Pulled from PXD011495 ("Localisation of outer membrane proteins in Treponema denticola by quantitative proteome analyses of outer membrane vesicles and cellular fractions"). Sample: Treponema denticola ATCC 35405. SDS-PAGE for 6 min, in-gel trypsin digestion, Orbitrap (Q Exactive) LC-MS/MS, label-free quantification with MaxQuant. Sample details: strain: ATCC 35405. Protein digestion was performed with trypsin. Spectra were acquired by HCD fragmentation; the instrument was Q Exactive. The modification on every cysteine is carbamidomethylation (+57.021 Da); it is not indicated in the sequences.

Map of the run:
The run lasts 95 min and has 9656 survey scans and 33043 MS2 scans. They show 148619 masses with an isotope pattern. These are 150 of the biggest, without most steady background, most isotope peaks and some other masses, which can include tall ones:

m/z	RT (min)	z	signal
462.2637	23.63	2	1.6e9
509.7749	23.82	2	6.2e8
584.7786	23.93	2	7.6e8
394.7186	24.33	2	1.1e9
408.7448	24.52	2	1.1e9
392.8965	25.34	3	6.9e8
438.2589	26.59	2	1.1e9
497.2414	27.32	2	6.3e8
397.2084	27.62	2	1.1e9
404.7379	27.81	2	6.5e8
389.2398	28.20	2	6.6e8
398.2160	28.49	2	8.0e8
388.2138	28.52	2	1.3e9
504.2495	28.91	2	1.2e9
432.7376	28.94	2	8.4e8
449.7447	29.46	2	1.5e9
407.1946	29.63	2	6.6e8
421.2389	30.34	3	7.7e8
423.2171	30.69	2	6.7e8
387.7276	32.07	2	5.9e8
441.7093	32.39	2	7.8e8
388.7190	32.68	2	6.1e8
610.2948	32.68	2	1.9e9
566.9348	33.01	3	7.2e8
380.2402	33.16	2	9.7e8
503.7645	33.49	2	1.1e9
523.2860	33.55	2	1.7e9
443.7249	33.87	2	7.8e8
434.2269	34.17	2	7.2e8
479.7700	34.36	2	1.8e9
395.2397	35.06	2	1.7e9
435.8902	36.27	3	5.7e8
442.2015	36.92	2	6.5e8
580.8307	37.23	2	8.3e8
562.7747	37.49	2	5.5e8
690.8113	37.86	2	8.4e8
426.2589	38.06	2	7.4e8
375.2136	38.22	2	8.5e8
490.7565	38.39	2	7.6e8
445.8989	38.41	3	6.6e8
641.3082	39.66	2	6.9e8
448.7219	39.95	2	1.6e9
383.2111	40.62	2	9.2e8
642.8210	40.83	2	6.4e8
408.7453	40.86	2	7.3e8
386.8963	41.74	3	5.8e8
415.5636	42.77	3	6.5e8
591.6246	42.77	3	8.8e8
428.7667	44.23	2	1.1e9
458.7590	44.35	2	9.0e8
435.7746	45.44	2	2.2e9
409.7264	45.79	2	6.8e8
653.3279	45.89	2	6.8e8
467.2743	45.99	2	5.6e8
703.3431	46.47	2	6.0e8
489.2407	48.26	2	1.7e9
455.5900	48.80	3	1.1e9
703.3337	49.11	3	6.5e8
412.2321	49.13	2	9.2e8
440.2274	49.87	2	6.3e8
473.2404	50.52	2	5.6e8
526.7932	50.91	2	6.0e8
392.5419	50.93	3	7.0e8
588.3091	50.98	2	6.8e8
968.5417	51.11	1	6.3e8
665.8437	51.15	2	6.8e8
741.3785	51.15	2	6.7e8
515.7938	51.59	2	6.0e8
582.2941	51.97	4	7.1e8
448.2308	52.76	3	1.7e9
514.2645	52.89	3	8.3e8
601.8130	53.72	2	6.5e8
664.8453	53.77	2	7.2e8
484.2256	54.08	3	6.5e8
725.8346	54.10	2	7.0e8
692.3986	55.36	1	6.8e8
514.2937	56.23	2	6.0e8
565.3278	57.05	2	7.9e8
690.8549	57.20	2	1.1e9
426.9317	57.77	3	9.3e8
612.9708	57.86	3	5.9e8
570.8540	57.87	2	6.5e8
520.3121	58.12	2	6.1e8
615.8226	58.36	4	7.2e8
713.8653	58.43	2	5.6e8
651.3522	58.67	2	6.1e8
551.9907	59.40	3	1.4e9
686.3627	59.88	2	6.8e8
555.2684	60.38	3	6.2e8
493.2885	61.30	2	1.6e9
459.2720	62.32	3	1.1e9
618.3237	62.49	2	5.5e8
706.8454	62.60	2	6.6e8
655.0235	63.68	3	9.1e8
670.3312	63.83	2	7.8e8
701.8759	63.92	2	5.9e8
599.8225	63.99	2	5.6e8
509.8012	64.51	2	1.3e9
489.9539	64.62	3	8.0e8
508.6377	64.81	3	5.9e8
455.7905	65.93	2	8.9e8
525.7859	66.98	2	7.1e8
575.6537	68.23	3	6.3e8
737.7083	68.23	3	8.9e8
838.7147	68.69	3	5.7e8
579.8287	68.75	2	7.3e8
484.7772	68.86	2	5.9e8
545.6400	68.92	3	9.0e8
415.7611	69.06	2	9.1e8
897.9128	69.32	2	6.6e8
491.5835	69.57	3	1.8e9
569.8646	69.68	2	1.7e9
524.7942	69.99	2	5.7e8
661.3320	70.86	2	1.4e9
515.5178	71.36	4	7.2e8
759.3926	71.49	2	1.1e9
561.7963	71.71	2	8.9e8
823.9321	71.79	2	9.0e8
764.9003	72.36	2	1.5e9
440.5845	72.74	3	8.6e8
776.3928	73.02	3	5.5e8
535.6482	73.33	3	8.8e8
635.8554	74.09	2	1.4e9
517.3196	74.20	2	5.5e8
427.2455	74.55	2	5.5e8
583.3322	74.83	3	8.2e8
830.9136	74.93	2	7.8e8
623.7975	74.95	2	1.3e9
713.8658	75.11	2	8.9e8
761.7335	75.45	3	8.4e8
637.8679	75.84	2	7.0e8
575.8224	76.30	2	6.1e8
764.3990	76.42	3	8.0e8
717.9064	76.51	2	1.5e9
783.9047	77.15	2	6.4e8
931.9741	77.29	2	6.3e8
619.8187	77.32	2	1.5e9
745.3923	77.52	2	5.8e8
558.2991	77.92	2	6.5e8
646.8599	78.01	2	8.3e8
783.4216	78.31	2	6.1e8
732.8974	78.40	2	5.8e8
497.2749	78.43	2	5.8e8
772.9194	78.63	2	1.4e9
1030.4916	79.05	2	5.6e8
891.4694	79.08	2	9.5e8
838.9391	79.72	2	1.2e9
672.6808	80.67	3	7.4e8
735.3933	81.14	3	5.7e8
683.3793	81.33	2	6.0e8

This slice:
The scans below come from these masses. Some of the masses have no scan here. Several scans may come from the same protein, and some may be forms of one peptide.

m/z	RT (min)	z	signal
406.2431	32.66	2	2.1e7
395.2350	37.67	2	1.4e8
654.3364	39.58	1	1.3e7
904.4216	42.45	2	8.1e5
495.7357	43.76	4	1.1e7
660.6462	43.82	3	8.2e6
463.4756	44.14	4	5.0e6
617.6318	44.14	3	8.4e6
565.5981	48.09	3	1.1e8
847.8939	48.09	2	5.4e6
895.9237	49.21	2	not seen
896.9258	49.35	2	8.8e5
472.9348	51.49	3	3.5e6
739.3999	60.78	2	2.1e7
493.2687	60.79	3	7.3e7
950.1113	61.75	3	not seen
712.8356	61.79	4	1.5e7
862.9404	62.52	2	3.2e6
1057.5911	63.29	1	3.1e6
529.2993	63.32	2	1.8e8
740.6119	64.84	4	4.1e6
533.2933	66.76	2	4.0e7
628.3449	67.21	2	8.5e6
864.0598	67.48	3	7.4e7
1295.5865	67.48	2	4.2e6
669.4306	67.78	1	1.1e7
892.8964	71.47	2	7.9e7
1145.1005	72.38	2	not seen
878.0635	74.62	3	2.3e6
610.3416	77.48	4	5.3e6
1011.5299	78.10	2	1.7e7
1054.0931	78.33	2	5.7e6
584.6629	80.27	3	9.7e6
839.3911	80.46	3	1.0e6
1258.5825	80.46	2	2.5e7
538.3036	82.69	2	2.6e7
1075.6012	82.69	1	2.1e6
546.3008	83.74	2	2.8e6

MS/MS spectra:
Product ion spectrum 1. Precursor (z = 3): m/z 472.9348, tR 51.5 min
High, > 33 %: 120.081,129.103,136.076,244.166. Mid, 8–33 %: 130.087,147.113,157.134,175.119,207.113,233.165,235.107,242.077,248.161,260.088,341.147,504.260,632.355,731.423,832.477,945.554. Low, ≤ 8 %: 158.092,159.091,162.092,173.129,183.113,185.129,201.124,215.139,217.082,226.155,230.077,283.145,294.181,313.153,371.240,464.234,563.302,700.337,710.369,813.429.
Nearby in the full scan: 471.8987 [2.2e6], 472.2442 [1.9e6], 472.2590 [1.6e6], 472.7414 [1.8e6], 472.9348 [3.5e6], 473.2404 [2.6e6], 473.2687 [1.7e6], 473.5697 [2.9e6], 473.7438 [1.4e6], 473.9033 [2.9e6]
Putative IDs: {"IDGSVITVKPMTR": 0.98}
Identified fragments:
- y1, 175.119
- y4, 504.260
- y5, 632.355
- y6, 731.423
- y7, 832.477
- y8, 945.554
- y1-NH3, 158.092
- a2, 201.124

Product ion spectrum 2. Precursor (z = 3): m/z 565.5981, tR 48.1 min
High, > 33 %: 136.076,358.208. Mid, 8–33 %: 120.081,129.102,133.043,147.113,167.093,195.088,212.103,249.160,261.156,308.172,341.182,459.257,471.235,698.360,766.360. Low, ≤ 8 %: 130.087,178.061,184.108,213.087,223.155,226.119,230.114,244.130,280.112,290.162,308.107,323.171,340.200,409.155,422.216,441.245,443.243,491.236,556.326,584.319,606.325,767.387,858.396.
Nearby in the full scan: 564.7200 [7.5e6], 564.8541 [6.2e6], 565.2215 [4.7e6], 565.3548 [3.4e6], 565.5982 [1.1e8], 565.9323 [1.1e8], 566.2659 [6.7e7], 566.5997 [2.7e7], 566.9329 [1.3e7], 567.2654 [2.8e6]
Putative IDs: {"YLGHINCACFTPNK": 0.99}
Identified fragments:
- y1, 147.113
- y2, 261.156
- y3, 358.208
- y4, 459.257
- y5, 606.325
- y6, 766.360
- b4, 471.235
- b5, 584.319
- b6, 698.360
- b7, 858.396
- y1-H2O, 129.102
- y1-NH3, 130.087
- y2-NH3, 244.130
- y3-H2O, 340.200
- y3-NH3, 341.182
- y4-H2O, 441.245
- a2, 249.160
- a4, 443.243
- a5, 556.326
- GH-CO internal, 167.093
- PN-CO internal, 184.108
- GH internal, 195.088
- PN internal, 212.103
- CF-CO internal, 280.112
- CF internal, 308.107
- LGH internal, 308.172
- CFT internal, 409.155
- GHIN internal, 422.216
- imm F, 120.081
- imm C(cam), 133.043
- imm Y, 136.076

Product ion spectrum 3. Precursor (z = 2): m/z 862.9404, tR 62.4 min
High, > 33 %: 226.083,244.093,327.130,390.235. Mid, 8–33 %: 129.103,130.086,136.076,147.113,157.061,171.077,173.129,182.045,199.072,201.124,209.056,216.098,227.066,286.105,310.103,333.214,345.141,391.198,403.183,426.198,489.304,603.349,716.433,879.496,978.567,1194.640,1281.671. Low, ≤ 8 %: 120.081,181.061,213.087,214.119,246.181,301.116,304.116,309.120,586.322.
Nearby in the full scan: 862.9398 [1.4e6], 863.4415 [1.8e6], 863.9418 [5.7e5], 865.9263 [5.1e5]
Putative IDs: {"NETVSSEVYLNVGSVK": 0.99}
Identified fragments:
- y1, 147.113
- y2, 246.181
- y3, 333.214
- y4, 390.235
- y5, 489.304
- y6, 603.349
- y7, 716.433
- y8, 879.496
- y9, 978.567
- y11, 1194.640
- y12, 1281.671
- b2, 244.093
- b3, 345.141
- y1-H2O, 129.103
- y1-NH3, 130.086
- y6-NH3, 586.322
- b2-H2O, 226.083
- b2-NH3, 227.066
- b3-H2O, 327.130
- b4-H2O, 426.198
- a2, 216.098
- TV-CO internal, 173.129
- TV internal, 201.124
- NV internal, 214.119
- SSE-H2O internal, 286.105
- SSE internal, 304.116
- YLN internal, 391.198
- VSSE internal, 403.183
- imm Y, 136.076

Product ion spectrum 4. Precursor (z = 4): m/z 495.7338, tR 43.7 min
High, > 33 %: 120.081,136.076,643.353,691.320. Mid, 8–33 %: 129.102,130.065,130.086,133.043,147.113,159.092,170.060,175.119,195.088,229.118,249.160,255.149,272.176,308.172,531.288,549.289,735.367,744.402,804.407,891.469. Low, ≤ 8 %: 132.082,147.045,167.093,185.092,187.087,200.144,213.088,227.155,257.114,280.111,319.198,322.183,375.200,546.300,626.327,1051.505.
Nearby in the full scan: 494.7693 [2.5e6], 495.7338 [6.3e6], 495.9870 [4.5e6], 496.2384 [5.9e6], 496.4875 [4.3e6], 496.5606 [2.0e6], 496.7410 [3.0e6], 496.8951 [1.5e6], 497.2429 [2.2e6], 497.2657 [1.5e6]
Relative to scan 2, the neutral mass is about 285.13 Da heavier. Moved by the same mass: scan 2's y2 to 546.300 (y4 here), y3 to 643.353 (y5 here), y4 to 744.402 (y6 here), y5 to 891.469 (y7 here), y6 to 1051.505 (y8 here).
Putative IDs: {"YLGHINCACFTPNKER": 0.90}
Identified fragments:
- y1, 175.119
- y4, 546.300
- y5, 643.353
- y5++, 322.183
- y6, 744.402
- y7, 891.469
- y8, 1051.505
- y5-NH3, 626.327
- a2, 249.160
- GH-CO internal, 167.093
- GH internal, 195.088
- LGH internal, 308.172
- imm F, 120.081
- imm C(cam), 133.043
- imm Y, 136.076

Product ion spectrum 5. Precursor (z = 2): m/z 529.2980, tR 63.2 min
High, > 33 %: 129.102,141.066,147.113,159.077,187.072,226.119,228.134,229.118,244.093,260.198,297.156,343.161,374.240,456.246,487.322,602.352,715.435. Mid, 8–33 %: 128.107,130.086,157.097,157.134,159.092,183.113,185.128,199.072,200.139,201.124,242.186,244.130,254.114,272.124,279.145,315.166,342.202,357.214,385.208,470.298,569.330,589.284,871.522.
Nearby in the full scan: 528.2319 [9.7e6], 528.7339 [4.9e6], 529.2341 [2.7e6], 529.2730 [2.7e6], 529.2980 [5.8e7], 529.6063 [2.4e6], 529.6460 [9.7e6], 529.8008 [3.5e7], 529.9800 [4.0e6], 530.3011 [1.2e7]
Putative IDs: {"ADGVIDLNLK": 0.99}
Identified fragments:
- y1, 147.113
- y2, 260.198
- y3, 374.240
- y4, 487.322
- y5, 602.352
- y6, 715.435
- y8, 871.522
- b2, 187.072
- b3, 244.093
- b4, 343.161
- b5, 456.246
- y1-H2O, 129.102
- y1-NH3, 130.086
- y2-H2O, 242.186
- y3-NH3, 357.214
- y4-NH3, 470.298
- a2, 159.077
- a4, 315.166
- GV internal, 157.097
- LN-CO internal, 200.139
- ID-CO internal, 201.124
- LN internal, 228.134
- ID internal, 229.118
- DGV internal, 272.124
- IDL internal, 342.202
- DGVI internal, 385.208

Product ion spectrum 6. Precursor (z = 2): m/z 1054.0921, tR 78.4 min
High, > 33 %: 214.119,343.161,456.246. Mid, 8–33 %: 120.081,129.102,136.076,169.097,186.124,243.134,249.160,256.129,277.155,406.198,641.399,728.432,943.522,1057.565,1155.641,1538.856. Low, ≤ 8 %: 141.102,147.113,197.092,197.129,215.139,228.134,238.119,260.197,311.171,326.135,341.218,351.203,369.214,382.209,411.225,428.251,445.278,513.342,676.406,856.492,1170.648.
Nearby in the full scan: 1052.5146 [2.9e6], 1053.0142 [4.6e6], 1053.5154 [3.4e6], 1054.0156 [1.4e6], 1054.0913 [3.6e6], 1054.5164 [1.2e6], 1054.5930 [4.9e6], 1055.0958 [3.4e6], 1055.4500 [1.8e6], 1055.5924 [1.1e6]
Putative IDs: {"NVEIIPASILNSGASPVNALK": 0.99}
Identified fragments:
- y1, 147.113
- y2, 260.197
- y4, 445.278
- y6, 641.399
- y7, 728.432
- y9, 856.492
- y10, 943.522
- y11, 1057.565
- y12, 1170.648
- y16, 1538.856
- b2, 214.119
- b3, 343.161
- b4, 456.246
- y1-H2O, 129.102
- y4-NH3, 428.251
- b2-NH3, 197.092
- b3-NH3, 326.135
- a2, 186.124
- PA-CO internal, 141.102
- PA internal, 169.097
- PV internal, 197.129
- EI-CO internal, 215.139
- LN internal, 228.134
- PAS-H2O internal, 238.119
- EI internal, 243.134
- PAS internal, 256.129
- PVN internal, 311.171
- ILN internal, 341.218
- IPAS internal, 369.214
- PVNA internal, 382.209

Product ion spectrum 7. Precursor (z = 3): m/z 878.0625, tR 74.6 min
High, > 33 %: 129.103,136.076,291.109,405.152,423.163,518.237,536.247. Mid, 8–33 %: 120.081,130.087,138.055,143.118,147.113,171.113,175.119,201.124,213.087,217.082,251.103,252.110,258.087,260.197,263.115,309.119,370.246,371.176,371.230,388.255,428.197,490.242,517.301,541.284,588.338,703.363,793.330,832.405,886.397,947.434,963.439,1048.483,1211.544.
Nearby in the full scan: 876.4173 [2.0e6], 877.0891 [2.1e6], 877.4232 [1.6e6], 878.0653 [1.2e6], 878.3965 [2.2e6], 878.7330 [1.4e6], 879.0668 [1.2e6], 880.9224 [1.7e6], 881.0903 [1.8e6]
Putative IDs: {"[Acetyl]-EHNIPCLGIETDYTDEDAEQLK": 0.90}
Identified fragments:
- y1, 147.113
- y2, 260.197
- y3, 388.255
- y4, 517.301
- y5, 588.338
- y6, 703.363
- y7, 832.405
- y8, 947.434
- y9, 1048.483
- y10, 1211.544
- b2, 309.119
- b3, 423.163
- b4, 536.247
- b6, 793.330
- b8, 963.439
- y1-H2O, 129.103
- y1-NH3, 130.087
- y3-H2O, 370.246
- y3-NH3, 371.230
- b2-H2O, 291.109
- b3-H2O, 405.152
- b4-H2O, 518.237
- LG-CO internal, 143.118
- LG internal, 171.113
- TD internal, 217.082
- HN internal, 252.110
- IPC internal, 371.176
- PCLG internal, 428.197
- PCLGI internal, 541.284
- imm Y, 136.076

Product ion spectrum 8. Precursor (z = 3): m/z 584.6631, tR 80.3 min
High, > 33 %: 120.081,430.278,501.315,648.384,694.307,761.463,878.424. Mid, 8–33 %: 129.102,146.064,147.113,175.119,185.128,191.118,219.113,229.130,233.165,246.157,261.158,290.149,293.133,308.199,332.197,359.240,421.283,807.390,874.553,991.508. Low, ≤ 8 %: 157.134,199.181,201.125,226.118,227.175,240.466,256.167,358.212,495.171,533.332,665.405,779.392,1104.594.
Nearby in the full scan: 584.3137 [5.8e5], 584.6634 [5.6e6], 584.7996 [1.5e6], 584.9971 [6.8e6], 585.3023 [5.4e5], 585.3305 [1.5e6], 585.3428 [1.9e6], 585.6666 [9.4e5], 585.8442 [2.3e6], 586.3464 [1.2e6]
Putative IDs: {"KADTYDIAILFAALAR": 0.99}
Identified fragments:
- y1, 175.119
- y2, 246.157
- y3, 359.240
- y4, 430.278
- y5, 501.315
- y6, 648.384
- y7, 761.463
- y8, 874.553
- b6, 694.307
- b7, 807.390
- b8, 878.424
- b9, 991.508
- b10, 1104.594
- y2-NH3, 229.130
- a7, 779.392
- IA-CO internal, 157.134
- IA internal, 185.128
- FA-CO internal, 191.118
- IL-CO internal, 199.181
- FA internal, 219.113
- IL internal, 227.175
- LF-CO internal, 233.165
- AAL internal, 256.167
- LF internal, 261.158
- FAA internal, 290.149
- LFA internal, 332.197
- DTYD internal, 495.171
- imm F, 120.081

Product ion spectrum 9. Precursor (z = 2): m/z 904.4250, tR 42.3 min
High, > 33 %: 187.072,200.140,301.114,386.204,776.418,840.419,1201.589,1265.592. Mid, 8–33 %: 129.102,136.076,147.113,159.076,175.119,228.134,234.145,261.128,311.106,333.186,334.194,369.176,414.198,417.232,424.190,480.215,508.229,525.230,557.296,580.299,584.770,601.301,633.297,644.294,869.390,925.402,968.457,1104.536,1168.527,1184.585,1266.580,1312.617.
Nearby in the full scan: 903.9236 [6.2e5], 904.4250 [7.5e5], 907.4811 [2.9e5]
Putative IDs: {"GENIQPPMASNSTM[Oxidation]VSK picked at isotope +1": 0.90, "GENIQPPM[Oxidation]ASNSTMVSK picked at isotope +1": 0.05}
Too few site-determining ions to place the modification firmly.
Identified fragments (top candidate):
- y1, 147.113
- y2, 234.145
- y11, 1168.527
- y11++, 584.770
- y12, 1265.592
- y12++, 633.297
- b2, 187.072
- b3, 301.114
- b4, 414.198
- y1-H2O, 129.102
- y11-CH4SO, 1104.536
- y12-CH4SO, 1201.589
- y12-CH4SO++, 601.301
- b5-NH3, 525.230
- a2, 159.076
- a4, 386.204

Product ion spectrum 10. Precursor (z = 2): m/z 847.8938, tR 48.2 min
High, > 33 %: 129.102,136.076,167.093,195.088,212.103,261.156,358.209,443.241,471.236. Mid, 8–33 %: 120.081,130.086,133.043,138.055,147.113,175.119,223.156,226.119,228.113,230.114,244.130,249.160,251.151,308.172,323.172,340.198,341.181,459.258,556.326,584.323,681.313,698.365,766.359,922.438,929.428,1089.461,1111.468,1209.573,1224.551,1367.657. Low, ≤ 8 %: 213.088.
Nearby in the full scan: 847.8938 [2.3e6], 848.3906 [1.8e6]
Same neutral mass as scan 2, in a different charge state and at about the same time. The peaks in common include that scan's b4, b5, b6, y1, y2, y3, y4 and y6.
Putative IDs: {"YLGHINCACFTPNK": 0.99}
Identified fragments:
- y1, 147.113
- y2, 261.156
- y3, 358.209
- y4, 459.258
- y6, 766.359
- y9, 1111.468
- y10, 1224.551
- y11++, 681.313
- b4, 471.236
- b5, 584.323
- b6, 698.365
- b8, 929.428
- b9, 1089.461
- y1-H2O, 129.102
- y1-NH3, 130.086
- y2-NH3, 244.130
- y3-H2O, 340.198
- y3-NH3, 341.181
- a2, 249.160
- a4, 443.241
- a5, 556.326
- GH-CO internal, 167.093
- GH internal, 195.088
- PN internal, 212.103
- HI-CO internal, 223.156
- HI internal, 251.151
- LGH internal, 308.172
- imm F, 120.081
- imm C(cam), 133.043
- imm Y, 136.076

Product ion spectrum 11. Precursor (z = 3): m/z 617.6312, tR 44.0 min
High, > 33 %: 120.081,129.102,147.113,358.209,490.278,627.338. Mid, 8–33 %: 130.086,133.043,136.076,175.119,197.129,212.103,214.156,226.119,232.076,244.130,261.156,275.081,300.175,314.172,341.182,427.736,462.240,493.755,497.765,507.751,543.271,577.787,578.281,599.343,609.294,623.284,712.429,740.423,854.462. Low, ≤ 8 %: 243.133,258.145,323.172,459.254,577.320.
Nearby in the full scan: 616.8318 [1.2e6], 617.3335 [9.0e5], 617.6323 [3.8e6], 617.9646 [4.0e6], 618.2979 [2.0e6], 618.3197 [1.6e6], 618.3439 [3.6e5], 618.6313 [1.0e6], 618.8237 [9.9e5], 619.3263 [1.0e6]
Relative to scan 10, this peptide measures about 156.10 Da heavier. Recurring here: scan 10's y1, y2, y3 and y4. Shifted by that mass: scan 10's b4 to 627.338 (b5 here), b5 to 740.423 (b6 here), b6 to 854.462 (b7 here).
Putative IDs: {"RYLGHINCACFTPNK": 0.99}
Identified fragments:
- y1, 147.113
- y2, 261.156
- y3, 358.209
- y4, 459.254
- b4, 490.278
- b5, 627.338
- b5++, 314.172
- b6, 740.423
- b7, 854.462
- b7++, 427.736
- b8++, 507.751
- b9++, 543.271
- b10++, 623.284
- y1-H2O, 129.102
- y1-NH3, 130.086
- y2-NH3, 244.130
- y3-NH3, 341.182
- a5, 599.343
- a6, 712.429
- PN internal, 212.103
- CA internal, 232.076
- NC internal, 275.081
- imm F, 120.081
- imm C(cam), 133.043
- imm Y, 136.076

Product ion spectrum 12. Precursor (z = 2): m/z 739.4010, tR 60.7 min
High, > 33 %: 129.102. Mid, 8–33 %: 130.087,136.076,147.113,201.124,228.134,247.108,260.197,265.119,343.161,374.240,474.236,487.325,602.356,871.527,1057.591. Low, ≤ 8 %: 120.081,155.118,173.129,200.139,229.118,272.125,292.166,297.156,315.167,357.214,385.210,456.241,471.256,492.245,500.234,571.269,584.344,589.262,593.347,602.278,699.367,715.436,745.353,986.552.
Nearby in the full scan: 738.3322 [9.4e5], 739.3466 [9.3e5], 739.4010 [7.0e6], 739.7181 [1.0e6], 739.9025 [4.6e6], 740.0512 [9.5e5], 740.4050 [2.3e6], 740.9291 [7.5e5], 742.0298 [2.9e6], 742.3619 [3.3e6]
Against scan 5, the neutral mass is about 420.21 Da heavier. Shared peaks include scan 5's y1, y2, y3, y4, y5, y6 and y8.
Putative IDs: {"EYKADGVIDLNLK": 0.99}
Identified fragments:
- y1, 147.113
- y2, 260.197
- y3, 374.240
- y4, 487.325
- y5, 602.356
- y6, 715.436
- y8, 871.527
- y9, 986.552
- y10, 1057.591
- y11++, 593.347
- b4, 492.245
- y1-H2O, 129.102
- y1-NH3, 130.087
- y3-NH3, 357.214
- y5-H2O, 584.344
- b4-H2O, 474.236
- b5-H2O, 589.262
- b7-H2O, 745.353
- a2, 265.119
- KA internal, 200.139
- ID-CO internal, 201.124
- LN internal, 228.134
- ID internal, 229.118
- DGV internal, 272.125
- YK internal, 292.166
- KAD internal, 315.167
- DLN internal, 343.161
- DGVI internal, 385.210
- imm Y, 136.076

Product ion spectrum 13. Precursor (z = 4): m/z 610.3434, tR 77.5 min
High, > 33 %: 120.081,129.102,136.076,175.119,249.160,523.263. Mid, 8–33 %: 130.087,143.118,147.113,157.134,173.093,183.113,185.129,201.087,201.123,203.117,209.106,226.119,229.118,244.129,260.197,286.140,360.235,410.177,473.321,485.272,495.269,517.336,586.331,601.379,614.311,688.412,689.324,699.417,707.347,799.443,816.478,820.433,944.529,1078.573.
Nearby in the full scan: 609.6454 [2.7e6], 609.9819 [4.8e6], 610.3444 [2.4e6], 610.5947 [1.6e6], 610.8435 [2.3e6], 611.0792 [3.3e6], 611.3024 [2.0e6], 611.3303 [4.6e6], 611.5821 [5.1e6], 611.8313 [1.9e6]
Putative IDs: {"AHSGGIPSIIALNKDFAEVGSIIK picked at isotope +1": 0.90}
Identified fragments:
- y1, 147.113
- y2, 260.197
- y5, 517.336
- y8, 816.478
- y10, 1078.573
- b2, 209.106
- b5, 410.177
- b6, 523.263
- b8, 707.347
- b9, 820.433
- y1-H2O, 129.102
- y1-NH3, 130.087
- a6, 495.269
- VGS-H2O internal, 226.119
- VGS internal, 244.129
- EVG internal, 286.140
- imm F, 120.081

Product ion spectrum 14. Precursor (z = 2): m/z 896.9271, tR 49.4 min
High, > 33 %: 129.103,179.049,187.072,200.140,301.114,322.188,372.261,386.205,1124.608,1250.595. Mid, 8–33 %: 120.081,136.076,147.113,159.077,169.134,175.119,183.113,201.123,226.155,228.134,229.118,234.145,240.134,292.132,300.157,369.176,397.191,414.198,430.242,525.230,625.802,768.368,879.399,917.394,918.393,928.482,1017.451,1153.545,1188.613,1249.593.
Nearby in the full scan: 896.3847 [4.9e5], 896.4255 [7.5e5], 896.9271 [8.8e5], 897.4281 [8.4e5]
Putative IDs: {"GENIQPPMASNSTMVSK picked at isotope +2": 0.80}
Identified fragments:
- y1, 147.113
- y2, 234.145
- y12, 1249.593
- b2, 187.072
- b3, 301.114
- b4, 414.198
- y1-H2O, 129.103
- b5-NH3, 525.230
- a2, 159.077
- a4, 386.205
- PPMA internal, 397.191
- y12 isotope, 1250.595

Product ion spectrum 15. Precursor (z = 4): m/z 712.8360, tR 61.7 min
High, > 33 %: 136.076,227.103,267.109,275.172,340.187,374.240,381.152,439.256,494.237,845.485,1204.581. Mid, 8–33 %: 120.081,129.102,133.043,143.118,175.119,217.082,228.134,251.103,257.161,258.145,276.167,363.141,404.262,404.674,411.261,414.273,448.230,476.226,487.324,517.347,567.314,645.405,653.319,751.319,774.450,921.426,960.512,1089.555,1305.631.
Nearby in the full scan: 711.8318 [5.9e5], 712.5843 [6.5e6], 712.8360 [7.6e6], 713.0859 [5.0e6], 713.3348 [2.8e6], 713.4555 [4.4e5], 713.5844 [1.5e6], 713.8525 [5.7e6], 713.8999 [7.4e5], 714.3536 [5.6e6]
Putative IDs: {"EHNIPCLGIETDYTDEDAEQLKTR picked at isotope +1": 0.99}
Identified fragments:
- y1, 175.119
- y2, 276.167
- y3, 404.262
- y4, 517.347
- y5, 645.405
- y6, 774.450
- y7, 845.485
- y8, 960.512
- y9, 1089.555
- y10, 1204.581
- y11, 1305.631
- y11++, 653.319
- b2, 267.109
- b3, 381.152
- b4, 494.237
- b6, 751.319
- b8, 921.426
- b3-H2O, 363.141
- b4-H2O, 476.226
- TD internal, 217.082
- NI internal, 228.134
- imm C(cam), 133.043
- imm Y, 136.076

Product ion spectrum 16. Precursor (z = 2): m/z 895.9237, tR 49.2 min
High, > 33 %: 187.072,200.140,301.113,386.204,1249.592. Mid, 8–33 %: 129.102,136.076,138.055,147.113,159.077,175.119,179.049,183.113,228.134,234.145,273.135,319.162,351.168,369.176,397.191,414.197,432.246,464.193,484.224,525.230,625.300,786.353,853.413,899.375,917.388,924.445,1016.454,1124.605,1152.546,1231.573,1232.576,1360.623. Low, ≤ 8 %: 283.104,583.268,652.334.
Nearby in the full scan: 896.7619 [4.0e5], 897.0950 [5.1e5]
Putative IDs: {"GENIQPPMASNSTMVSK": 0.99}
Identified fragments:
- y1, 147.113
- y2, 234.145
- y6, 652.334
- y8, 853.413
- y9, 924.445
- y11, 1152.546
- y12, 1249.592
- y12++, 625.300
- b2, 187.072
- b3, 301.113
- b4, 414.197
- y1-H2O, 129.102
- y12-H2O, 1231.573
- y12-NH3, 1232.576
- y13-NH3, 1360.623
- b3-H2O, 283.104
- b5-NH3, 525.230
- a2, 159.077
- a4, 386.204
- NI-CO internal, 200.140
- NI internal, 228.134
- PPMA internal, 397.191
- PPMAS internal, 484.224

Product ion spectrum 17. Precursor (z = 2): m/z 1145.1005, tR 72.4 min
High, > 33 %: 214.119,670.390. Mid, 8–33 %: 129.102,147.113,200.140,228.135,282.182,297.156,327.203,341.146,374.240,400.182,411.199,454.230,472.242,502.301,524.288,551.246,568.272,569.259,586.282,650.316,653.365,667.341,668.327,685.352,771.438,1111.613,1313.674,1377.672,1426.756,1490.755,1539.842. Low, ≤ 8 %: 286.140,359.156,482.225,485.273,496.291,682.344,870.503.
Putative IDs: {"VNIGDSVIISDTGM[Oxidation]VTPAQNIK picked at isotope +1": 0.98}
Identified fragments:
- y1, 147.113
- y3, 374.240
- y4, 502.301
- y6, 670.390
- y7, 771.438
- y8, 870.503
- y13, 1377.672
- y14, 1490.755
- b2, 214.119
- b3, 327.203
- b6, 586.282
- b7, 685.352
- y1-H2O, 129.102
- y4-NH3, 485.273
- y6-NH3, 653.365
- y11-CH4SO, 1111.613
- y13-CH4SO, 1313.674
- y14-CH4SO, 1426.756
- y15-CH4SO, 1539.842
- b5-NH3, 482.225
- b6-H2O, 568.272
- b6-NH3, 569.259
- b7-H2O, 667.341
- b7-NH3, 668.327
- NI-CO internal, 200.140
- NI internal, 228.135
- IGD internal, 286.140
- PAQ internal, 297.156
- GDSV internal, 359.156
- NIGD internal, 400.182
- PAQN internal, 411.199

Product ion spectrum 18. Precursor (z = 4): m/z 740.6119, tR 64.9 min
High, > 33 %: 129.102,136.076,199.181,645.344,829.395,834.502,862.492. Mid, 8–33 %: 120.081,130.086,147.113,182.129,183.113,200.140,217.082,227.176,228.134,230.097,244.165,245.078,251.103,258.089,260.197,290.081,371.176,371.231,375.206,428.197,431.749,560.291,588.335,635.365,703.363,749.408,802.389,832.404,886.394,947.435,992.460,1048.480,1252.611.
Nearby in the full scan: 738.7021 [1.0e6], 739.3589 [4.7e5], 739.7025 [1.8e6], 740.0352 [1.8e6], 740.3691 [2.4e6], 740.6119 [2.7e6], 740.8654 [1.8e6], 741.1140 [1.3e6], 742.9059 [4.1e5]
Putative IDs: {"VLREHNIPCLGIETDYTDEDAEQLK picked at isotope +1": 0.99}
Identified fragments:
- y1, 147.113
- y2, 260.197
- y5, 588.335
- y6, 703.363
- y7, 832.404
- y8, 947.435
- y9, 1048.480
- b5, 635.365
- b6, 749.408
- b6++, 375.206
- b7, 862.492
- b7++, 431.749
- b9++, 560.291
- b11++, 645.344
- y1-H2O, 129.102
- y1-NH3, 130.086
- y3-NH3, 371.231
- NI-CO internal, 200.140
- TD internal, 217.082
- NI internal, 228.134
- PC-CO internal, 230.097
- DE internal, 245.078
- PC internal, 258.089
- IPC internal, 371.176
- PCLG internal, 428.197
- imm Y, 136.076

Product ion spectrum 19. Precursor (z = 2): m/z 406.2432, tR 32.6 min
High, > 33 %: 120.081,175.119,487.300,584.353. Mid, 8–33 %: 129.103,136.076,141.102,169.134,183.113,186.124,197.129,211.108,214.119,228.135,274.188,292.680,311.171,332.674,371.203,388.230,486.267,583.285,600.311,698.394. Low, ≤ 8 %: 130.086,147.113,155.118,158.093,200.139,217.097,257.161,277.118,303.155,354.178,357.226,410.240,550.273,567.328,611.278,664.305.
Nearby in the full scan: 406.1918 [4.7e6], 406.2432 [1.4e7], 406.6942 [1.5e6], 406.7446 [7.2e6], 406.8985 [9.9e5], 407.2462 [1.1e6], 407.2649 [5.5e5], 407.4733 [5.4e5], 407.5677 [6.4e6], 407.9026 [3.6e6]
Putative IDs: {"INPVNVR": 0.99}
Identified fragments:
- y1, 175.119
- y2, 274.188
- y3, 388.230
- y4, 487.300
- y5, 584.353
- y5++, 292.680
- y6, 698.394
- b2, 228.135
- y1-NH3, 158.093
- y2-NH3, 257.161
- y3-NH3, 371.203
- y5-NH3, 567.328
- b2-NH3, 211.108
- a2, 200.139
- PV-CO internal, 169.134
- VN-CO internal, 186.124
- PV internal, 197.129
- VN internal, 214.119
- NPV internal, 311.171
- PVNV internal, 410.240

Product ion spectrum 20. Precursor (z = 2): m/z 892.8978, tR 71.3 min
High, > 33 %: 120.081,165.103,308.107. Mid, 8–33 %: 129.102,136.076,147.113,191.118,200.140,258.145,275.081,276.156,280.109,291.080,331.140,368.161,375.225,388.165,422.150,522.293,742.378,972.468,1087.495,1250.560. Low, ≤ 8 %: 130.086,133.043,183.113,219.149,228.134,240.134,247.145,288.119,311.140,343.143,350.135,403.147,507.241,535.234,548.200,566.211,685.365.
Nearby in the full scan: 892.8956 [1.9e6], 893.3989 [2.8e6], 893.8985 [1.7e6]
Putative IDs: {"FCNIYDTEGYFVEK": 0.99}
Identified fragments:
- y1, 147.113
- y2, 276.156
- y3, 375.225
- y4, 522.293
- y6, 742.378
- y8, 972.468
- y9, 1087.495
- y10, 1250.560
- b2, 308.107
- b3, 422.150
- b4, 535.234
- y1-H2O, 129.102
- y1-NH3, 130.086
- y2-H2O, 258.145
- a2, 280.109
- a4, 507.241
- NI-CO internal, 200.140
- FV-CO internal, 219.149
- NI internal, 228.134
- FV internal, 247.145
- CN internal, 275.081
- TEG internal, 288.119
- YF internal, 311.140
- EGY internal, 350.135
- GYF internal, 368.161
- CNI internal, 388.165
- DTEG internal, 403.147
- imm F, 120.081
- imm C(cam), 133.043
- imm Y, 136.076

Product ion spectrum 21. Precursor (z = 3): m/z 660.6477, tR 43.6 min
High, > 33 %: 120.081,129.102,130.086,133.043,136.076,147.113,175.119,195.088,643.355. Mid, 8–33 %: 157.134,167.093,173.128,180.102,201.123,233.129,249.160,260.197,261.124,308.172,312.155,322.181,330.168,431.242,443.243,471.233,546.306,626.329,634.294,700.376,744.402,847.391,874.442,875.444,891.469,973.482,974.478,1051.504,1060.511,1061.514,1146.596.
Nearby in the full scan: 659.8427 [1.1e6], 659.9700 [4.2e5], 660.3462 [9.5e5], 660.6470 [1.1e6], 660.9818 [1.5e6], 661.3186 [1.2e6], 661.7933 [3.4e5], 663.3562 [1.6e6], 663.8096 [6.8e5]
Same neutral mass as scan 4, in a different charge state and at about the same time. Shared peaks include that scan's y1, y4, y5, y5++, y6, y7 and y8.
Putative IDs: {"YLGHINCACFTPNKER": 0.90}
Identified fragments:
- y1, 175.119
- y4, 546.306
- y5, 643.355
- y5++, 322.181
- y6, 744.402
- y7, 891.469
- y8, 1051.504
- b4, 471.233
- y5-NH3, 626.329
- y7-NH3, 874.442
- a2, 249.160
- a4, 443.243
- GH-CO internal, 167.093
- GH internal, 195.088
- LGH internal, 308.172
- imm F, 120.081
- imm C(cam), 133.043
- imm Y, 136.076

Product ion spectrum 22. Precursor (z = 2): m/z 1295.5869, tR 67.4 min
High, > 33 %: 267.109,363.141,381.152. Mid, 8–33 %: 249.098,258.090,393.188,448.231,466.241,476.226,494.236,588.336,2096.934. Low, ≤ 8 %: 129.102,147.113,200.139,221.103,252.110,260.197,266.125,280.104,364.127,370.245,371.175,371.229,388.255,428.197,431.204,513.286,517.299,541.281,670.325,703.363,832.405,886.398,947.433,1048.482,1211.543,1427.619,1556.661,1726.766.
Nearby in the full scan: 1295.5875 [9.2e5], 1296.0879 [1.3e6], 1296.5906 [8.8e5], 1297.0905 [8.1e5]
Compared with scan 7, this peptide measures about 42.01 Da lighter. Shared peaks include scan 7's y3, y4, y5, y6, y7, y8, y9 and y10. Moved by the same mass: that scan's b2 to 267.109, b3 to 381.152, b4 to 494.236.
Putative IDs: {"EHNIPCLGIETDYTDEDAEQLK": 0.99}
Identified fragments:
- y1, 147.113
- y2, 260.197
- y3, 388.255
- y4, 517.299
- y5, 588.336
- y6, 703.363
- y7, 832.405
- y8, 947.433
- y9, 1048.482
- y10, 1211.543
- y12, 1427.619
- y13, 1556.661
- y15, 1726.766
- y18, 2096.934
- b2, 267.109
- b3, 381.152
- b4, 494.236
- y1-H2O, 129.102
- y3-H2O, 370.245
- y3-NH3, 371.229
- b2-H2O, 249.098
- b3-H2O, 363.141
- b3-NH3, 364.127
- b4-H2O, 476.226
- a4, 466.241
- HN internal, 252.110
- PC internal, 258.090
- IPC internal, 371.175
- PCLG internal, 428.197
- PCLGI internal, 541.281
- PCLGIE internal, 670.325

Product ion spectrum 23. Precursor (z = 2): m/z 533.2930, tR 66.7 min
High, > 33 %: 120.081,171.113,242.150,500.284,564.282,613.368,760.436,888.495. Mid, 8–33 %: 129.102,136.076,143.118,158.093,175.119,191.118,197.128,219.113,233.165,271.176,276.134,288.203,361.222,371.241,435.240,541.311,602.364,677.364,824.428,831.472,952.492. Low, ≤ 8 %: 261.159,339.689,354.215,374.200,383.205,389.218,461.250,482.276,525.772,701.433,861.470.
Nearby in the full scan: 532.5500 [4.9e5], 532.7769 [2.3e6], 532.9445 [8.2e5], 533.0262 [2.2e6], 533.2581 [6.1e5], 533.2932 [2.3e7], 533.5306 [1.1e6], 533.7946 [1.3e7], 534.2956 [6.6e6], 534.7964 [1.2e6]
Putative IDs: {"IGAFIEM[Oxidation]LR": 0.99}
Identified fragments:
- y1, 175.119
- y2, 288.203
- y3, 435.240
- y4, 564.282
- y5, 677.364
- y6, 824.428
- y8, 952.492
- b2, 171.113
- b3, 242.150
- b4, 389.218
- y1-NH3, 158.093
- y2-NH3, 271.176
- y3-CH4SO, 371.241
- y4-CH4SO, 500.284
- y5-CH4SO, 613.368
- y6-CH4SO, 760.436
- y7-CH4SO, 831.472
- y8-CH4SO, 888.495
- a2, 143.118
- a4, 361.222
- AF-CO internal, 191.118
- AF internal, 219.113
- FI-CO internal, 233.165
- FI internal, 261.159
- GAF internal, 276.134
- imm F, 120.081

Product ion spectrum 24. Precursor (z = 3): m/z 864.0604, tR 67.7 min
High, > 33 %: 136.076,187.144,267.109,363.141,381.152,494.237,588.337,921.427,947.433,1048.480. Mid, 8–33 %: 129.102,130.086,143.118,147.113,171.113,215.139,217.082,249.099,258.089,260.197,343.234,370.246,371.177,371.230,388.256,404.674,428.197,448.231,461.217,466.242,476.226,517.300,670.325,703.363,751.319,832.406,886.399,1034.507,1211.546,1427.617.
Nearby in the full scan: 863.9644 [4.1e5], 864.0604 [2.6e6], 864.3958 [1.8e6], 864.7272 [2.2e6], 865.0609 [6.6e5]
The same neutral mass as scan 22, at another charge and at about the same time. Recurring here: scan 22's y4, y5, y6, y7, y8, y9, y10 and y12.
Putative IDs: {"EHNIPCLGIETDYTDEDAEQLK": 0.99}
Identified fragments:
- y1, 147.113
- y2, 260.197
- y3, 388.256
- y4, 517.300
- y5, 588.337
- y6, 703.363
- y7, 832.406
- y8, 947.433
- y9, 1048.480
- y10, 1211.546
- y12, 1427.617
- b2, 267.109
- b3, 381.152
- b4, 494.237
- b6, 751.319
- b8, 921.427
- b8++, 461.217
- b9, 1034.507
- y1-H2O, 129.102
- y1-NH3, 130.086
- y3-H2O, 370.246
- y3-NH3, 371.230
- b2-H2O, 249.099
- b3-H2O, 363.141
- b4-H2O, 476.226
- a4, 466.242
- LG-CO internal, 143.118
- LG internal, 171.113
- TD internal, 217.082
- PC internal, 258.089
- IPC internal, 371.177
- PCLG internal, 428.197
- PCLGIE internal, 670.325
- imm Y, 136.076

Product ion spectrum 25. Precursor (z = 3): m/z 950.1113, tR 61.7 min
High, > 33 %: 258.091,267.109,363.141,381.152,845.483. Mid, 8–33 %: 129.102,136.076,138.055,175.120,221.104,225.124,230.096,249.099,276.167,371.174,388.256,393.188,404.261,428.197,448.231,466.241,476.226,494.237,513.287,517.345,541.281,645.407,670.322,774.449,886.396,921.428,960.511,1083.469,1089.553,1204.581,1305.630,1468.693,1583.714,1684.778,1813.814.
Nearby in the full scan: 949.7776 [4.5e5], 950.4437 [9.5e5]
Putative IDs: {"EHNIPCLGIETDYTDEDAEQLKTR picked at isotope +1": 0.99}
Identified fragments:
- y1, 175.120
- y2, 276.167
- y3, 404.261
- y4, 517.345
- y5, 645.407
- y6, 774.449
- y7, 845.483
- y8, 960.511
- y9, 1089.553
- y10, 1204.581
- y11, 1305.630
- y12, 1468.693
- y13, 1583.714
- y14, 1684.778
- y15, 1813.814
- b2, 267.109
- b3, 381.152
- b4, 494.237
- b8, 921.428
- b2-H2O, 249.099
- b3-H2O, 363.141
- b4-H2O, 476.226
- a4, 466.241
- PC-CO internal, 230.096
- PC internal, 258.091
- IPC internal, 371.174
- PCLG internal, 428.197
- PCLGI internal, 541.281
- PCLGIE internal, 670.322
- imm Y, 136.076

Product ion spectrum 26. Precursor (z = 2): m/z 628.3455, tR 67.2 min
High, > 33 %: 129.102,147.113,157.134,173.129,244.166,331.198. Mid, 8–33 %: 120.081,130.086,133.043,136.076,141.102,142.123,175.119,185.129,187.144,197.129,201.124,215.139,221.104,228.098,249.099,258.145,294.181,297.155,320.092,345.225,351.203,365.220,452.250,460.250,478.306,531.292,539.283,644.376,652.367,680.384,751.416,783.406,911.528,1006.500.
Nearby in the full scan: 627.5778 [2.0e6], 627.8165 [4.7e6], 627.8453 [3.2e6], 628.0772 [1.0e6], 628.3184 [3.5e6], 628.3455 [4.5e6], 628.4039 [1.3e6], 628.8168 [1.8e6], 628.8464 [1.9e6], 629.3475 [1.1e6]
Putative IDs: {"ITSGLMISTGFK picked at isotope +1": 0.99}
Identified fragments:
- y1, 147.113
- y2, 294.181
- y3, 351.203
- y4, 452.250
- y5, 539.283
- y6, 652.367
- y7, 783.406
- b2, 215.139
- y1-H2O, 129.102
- y1-NH3, 130.086
- b2-H2O, 197.129
- a2, 187.144
- SGL internal, 258.145
- imm F, 120.081

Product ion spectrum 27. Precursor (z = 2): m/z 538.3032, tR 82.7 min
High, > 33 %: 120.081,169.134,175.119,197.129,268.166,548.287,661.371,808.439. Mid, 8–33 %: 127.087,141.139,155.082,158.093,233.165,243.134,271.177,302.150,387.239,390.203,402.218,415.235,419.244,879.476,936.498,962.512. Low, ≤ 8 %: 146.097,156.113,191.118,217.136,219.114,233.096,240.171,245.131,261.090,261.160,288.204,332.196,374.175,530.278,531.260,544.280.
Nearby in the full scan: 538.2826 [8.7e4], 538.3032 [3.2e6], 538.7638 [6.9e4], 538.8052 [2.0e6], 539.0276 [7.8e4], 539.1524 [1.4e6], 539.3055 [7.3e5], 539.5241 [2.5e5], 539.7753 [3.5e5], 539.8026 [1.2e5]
Putative IDs: {"[Delta:H(2)C(2)]-IGAFIEMLR": 0.90}
Identified fragments:
- y1, 175.119
- y2, 288.204
- y3, 419.244
- y4, 548.287
- y5, 661.371
- y6, 808.439
- y7, 879.476
- y8, 936.498
- b2, 197.129
- b3, 268.166
- b4, 415.235
- y1-NH3, 158.093
- y2-NH3, 271.177
- y3-NH3, 402.218
- y4-H2O, 530.278
- y4-NH3, 531.260
- a2, 169.134
- a3, 240.171
- a4, 387.239
- AF-CO internal, 191.118
- ML-CO internal, 217.136
- AF internal, 219.114
- EM-CO internal, 233.096
- FI-CO internal, 233.165
- IE internal, 243.134
- ML internal, 245.131
- EM internal, 261.090
- FI internal, 261.160
- AFI internal, 332.196
- IEM internal, 374.175
- FIE internal, 390.203
- imm F, 120.081

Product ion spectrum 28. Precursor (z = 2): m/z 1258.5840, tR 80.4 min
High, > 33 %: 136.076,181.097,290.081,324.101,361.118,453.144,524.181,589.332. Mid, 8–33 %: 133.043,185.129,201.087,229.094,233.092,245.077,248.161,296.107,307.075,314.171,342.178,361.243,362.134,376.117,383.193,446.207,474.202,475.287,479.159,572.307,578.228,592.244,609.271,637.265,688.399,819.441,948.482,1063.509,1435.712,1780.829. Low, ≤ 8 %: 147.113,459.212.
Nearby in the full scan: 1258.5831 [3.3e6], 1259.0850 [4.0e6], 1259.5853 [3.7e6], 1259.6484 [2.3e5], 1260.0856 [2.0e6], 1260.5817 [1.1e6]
Putative IDs: {"YCEALVDETGTTIDEMVNNLTK": 0.99}
Identified fragments:
- y1, 147.113
- y2, 248.161
- y3, 361.243
- y4, 475.287
- y5, 589.332
- y6, 688.399
- y7, 819.441
- y8, 948.482
- y9, 1063.509
- y13, 1435.712
- y16, 1780.829
- b2, 324.101
- b3, 453.144
- b4, 524.181
- b5, 637.265
- y5-NH3, 572.307
- a2, 296.107
- a5, 609.271
- AL internal, 185.129
- EA internal, 201.087
- NN internal, 229.094
- DE internal, 245.077
- CE internal, 290.081
- EAL internal, 314.171
- NNL internal, 342.178
- CEA internal, 361.118
- DEM internal, 376.117
- TIDE internal, 459.212
- CEAL internal, 474.202
- imm C(cam), 133.043
- imm Y, 136.076

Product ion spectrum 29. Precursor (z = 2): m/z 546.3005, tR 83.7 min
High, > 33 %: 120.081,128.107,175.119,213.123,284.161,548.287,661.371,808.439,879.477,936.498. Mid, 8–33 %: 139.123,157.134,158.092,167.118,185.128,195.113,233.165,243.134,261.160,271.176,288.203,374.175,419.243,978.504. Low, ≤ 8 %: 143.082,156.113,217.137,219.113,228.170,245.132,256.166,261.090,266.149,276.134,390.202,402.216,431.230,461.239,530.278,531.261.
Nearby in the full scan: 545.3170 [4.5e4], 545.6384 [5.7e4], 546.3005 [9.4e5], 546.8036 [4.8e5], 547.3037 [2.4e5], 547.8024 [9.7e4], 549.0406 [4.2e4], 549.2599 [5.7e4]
Against scan 27, the neutral mass is about 15.99 Da heavier. The peaks in common include scan 27's y1, y2, y3, y4, y5, y6, y7 and y8. Moved by the same mass: that scan's b2 to 213.123, b3 to 284.161, b4 to 431.230.
Putative IDs: {"[Acetyl]-IGAFIEMLR": 0.90}
Identified fragments:
- y1, 175.119
- y2, 288.203
- y3, 419.243
- y4, 548.287
- y5, 661.371
- y6, 808.439
- y7, 879.477
- y8, 936.498
- b2, 213.123
- b3, 284.161
- b4, 431.230
- y1-NH3, 158.092
- y2-NH3, 271.176
- y3-NH3, 402.216
- y4-H2O, 530.278
- y4-NH3, 531.261
- b2-H2O, 195.113
- b3-H2O, 266.149
- a1, 128.107
- a2, 185.128
- a3, 256.166
- ML-CO internal, 217.137
- AF internal, 219.113
- FI-CO internal, 233.165
- IE internal, 243.134
- ML internal, 245.132
- EM internal, 261.090
- FI internal, 261.160
- GAF internal, 276.134
- IEM internal, 374.175
- FIE internal, 390.202
- AFIE internal, 461.239
- imm F, 120.081

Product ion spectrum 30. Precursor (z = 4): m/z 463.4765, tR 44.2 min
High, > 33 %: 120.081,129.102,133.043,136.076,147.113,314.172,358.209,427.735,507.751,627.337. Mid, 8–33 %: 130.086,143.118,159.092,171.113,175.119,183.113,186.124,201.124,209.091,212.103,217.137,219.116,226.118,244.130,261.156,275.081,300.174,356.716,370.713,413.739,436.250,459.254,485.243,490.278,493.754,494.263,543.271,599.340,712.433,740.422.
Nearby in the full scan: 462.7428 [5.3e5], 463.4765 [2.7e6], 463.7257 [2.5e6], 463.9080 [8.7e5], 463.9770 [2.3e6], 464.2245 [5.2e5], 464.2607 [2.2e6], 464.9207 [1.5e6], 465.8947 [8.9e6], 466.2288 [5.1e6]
The same neutral mass as scan 11, in a different charge state and at about the same time. The peaks in common include that scan's b6, b7++, b8++, b9++, y1, y2, y3 and y4.
Putative IDs: {"RYLGHINCACFTPNK": 0.99}
Identified fragments:
- y1, 147.113
- y2, 261.156
- y3, 358.209
- y4, 459.254
- b4, 490.278
- b5, 627.337
- b5++, 314.172
- b6, 740.422
- b6++, 370.713
- b7++, 427.735
- b8++, 507.751
- b9++, 543.271
- y1-H2O, 129.102
- y1-NH3, 130.086
- y2-NH3, 244.130
- a5, 599.340
- LG-CO internal, 143.118
- LG internal, 171.113
- PN internal, 212.103
- NC internal, 275.081
- imm F, 120.081
- imm C(cam), 133.043
- imm Y, 136.076

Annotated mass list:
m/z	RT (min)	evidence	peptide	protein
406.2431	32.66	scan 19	INPVNVR	Transglutaminase-like domain protein (Q73RJ9)
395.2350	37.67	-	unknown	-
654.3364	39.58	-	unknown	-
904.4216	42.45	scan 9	GENIQPPMASNSTM[Oxidation]VSK picked at isotope +1 (site uncertain)	Transglutaminase-like domain protein (Q73RJ9)
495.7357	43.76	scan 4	YLGHINCACFTPNKER	(R)-2-hydroxyglutaryl-CoA dehydratase, beta subunit, putative (Q73QQ4)
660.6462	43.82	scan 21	YLGHINCACFTPNKER	(R)-2-hydroxyglutaryl-CoA dehydratase, beta subunit, putative (Q73QQ4)
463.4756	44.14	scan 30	RYLGHINCACFTPNK	(R)-2-hydroxyglutaryl-CoA dehydratase, beta subunit, putative (Q73QQ4)
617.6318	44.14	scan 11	RYLGHINCACFTPNK	(R)-2-hydroxyglutaryl-CoA dehydratase, beta subunit, putative (Q73QQ4)
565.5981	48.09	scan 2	YLGHINCACFTPNK	(R)-2-hydroxyglutaryl-CoA dehydratase, beta subunit, putative (Q73QQ4)
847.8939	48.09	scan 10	YLGHINCACFTPNK	(R)-2-hydroxyglutaryl-CoA dehydratase, beta subunit, putative (Q73QQ4)
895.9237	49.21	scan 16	GENIQPPMASNSTMVSK	Transglutaminase-like domain protein (Q73RJ9)
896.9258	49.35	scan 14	GENIQPPMASNSTMVSK picked at isotope +2 (uncertain)	Transglutaminase-like domain protein (Q73RJ9), if the peptide is right
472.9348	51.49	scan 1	IDGSVITVKPMTR	FecR protein domain-containing protein (Q73N32)
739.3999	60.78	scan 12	EYKADGVIDLNLK	(R)-2-hydroxyglutaryl-CoA dehydratase, beta subunit, putative (Q73QQ4)
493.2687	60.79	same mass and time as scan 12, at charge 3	EYKADGVIDLNLK	(R)-2-hydroxyglutaryl-CoA dehydratase, beta subunit, putative (Q73QQ4)
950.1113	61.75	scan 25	EHNIPCLGIETDYTDEDAEQLKTR picked at isotope +1	(R)-2-hydroxyglutaryl-CoA dehydratase, beta subunit, putative (Q73QQ4)
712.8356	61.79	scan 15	EHNIPCLGIETDYTDEDAEQLKTR picked at isotope +1	(R)-2-hydroxyglutaryl-CoA dehydratase, beta subunit, putative (Q73QQ4)
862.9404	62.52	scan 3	NETVSSEVYLNVGSVK	FecR protein domain-containing protein (Q73N32)
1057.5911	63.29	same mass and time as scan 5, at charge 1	ADGVIDLNLK	(R)-2-hydroxyglutaryl-CoA dehydratase, beta subunit, putative (Q73QQ4)
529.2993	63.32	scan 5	ADGVIDLNLK	(R)-2-hydroxyglutaryl-CoA dehydratase, beta subunit, putative (Q73QQ4)
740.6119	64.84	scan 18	VLREHNIPCLGIETDYTDEDAEQLK picked at isotope +1	(R)-2-hydroxyglutaryl-CoA dehydratase, beta subunit, putative (Q73QQ4)
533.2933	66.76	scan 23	IGAFIEM[Oxidation]LR	(R)-2-hydroxyglutaryl-CoA dehydratase, beta subunit, putative (Q73QQ4)
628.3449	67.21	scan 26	ITSGLMISTGFK picked at isotope +1	FecR protein domain-containing protein (Q73N32)
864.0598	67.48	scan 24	EHNIPCLGIETDYTDEDAEQLK	(R)-2-hydroxyglutaryl-CoA dehydratase, beta subunit, putative (Q73QQ4)
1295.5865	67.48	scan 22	EHNIPCLGIETDYTDEDAEQLK	(R)-2-hydroxyglutaryl-CoA dehydratase, beta subunit, putative (Q73QQ4)
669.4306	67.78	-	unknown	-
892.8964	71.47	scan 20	FCNIYDTEGYFVEK	(R)-2-hydroxyglutaryl-CoA dehydratase, beta subunit, putative (Q73QQ4)
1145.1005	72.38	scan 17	VNIGDSVIISDTGM[Oxidation]VTPAQNIK picked at isotope +1	FecR protein domain-containing protein (Q73N32)
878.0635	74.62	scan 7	[Acetyl]-EHNIPCLGIETDYTDEDAEQLK	(R)-2-hydroxyglutaryl-CoA dehydratase, beta subunit, putative (Q73QQ4)
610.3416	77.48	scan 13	AHSGGIPSIIALNKDFAEVGSIIK picked at isotope +1	Transglutaminase-like domain protein (Q73RJ9)
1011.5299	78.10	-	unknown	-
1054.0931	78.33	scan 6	NVEIIPASILNSGASPVNALK	Transglutaminase-like domain protein (Q73RJ9)
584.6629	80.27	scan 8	KADTYDIAILFAALAR	Transglutaminase-like domain protein (Q73RJ9)
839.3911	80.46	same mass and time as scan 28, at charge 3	YCEALVDETGTTIDEMVNNLTK	(R)-2-hydroxyglutaryl-CoA dehydratase, beta subunit, putative (Q73QQ4)
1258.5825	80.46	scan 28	YCEALVDETGTTIDEMVNNLTK	(R)-2-hydroxyglutaryl-CoA dehydratase, beta subunit, putative (Q73QQ4)
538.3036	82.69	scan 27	[Delta:H(2)C(2)]-IGAFIEMLR	(R)-2-hydroxyglutaryl-CoA dehydratase, beta subunit, putative (Q73QQ4)
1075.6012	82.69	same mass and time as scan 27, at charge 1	[Delta:H(2)C(2)]-IGAFIEMLR	(R)-2-hydroxyglutaryl-CoA dehydratase, beta subunit, putative (Q73QQ4)
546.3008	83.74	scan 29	[Acetyl]-IGAFIEMLR	(R)-2-hydroxyglutaryl-CoA dehydratase, beta subunit, putative (Q73QQ4)

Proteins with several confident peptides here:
- Scans 1, 3, 17 and 26: 4 peptides of FecR protein domain-containing protein (TDE_1324, Q73N32). These scans cover residues 49-60, 67-79, 89-104 and 160-181 of its 231 residues.
- Scans 2, 4, 5, 7, 10, 11, 12, 15, 18, 20, 21, 22, 23, 24, 25, 27, 28, 29 and 30: 11 peptides of (R)-2-hydroxyglutaryl-CoA dehydratase, beta subunit, putative (TDE_0389, Q73QQ4). These scans cover residues 302-340 and 350-412 of its 412 residues.
- Scans 6, 8, 9, 13, 16 and 19: 5 peptides of Transglutaminase-like domain protein (TDE_0089, Q73RJ9). These scans cover residues 134-157, 339-345, 400-420, 423-438 and 511-527 of its 559 residues. Scan 14 may belong here too.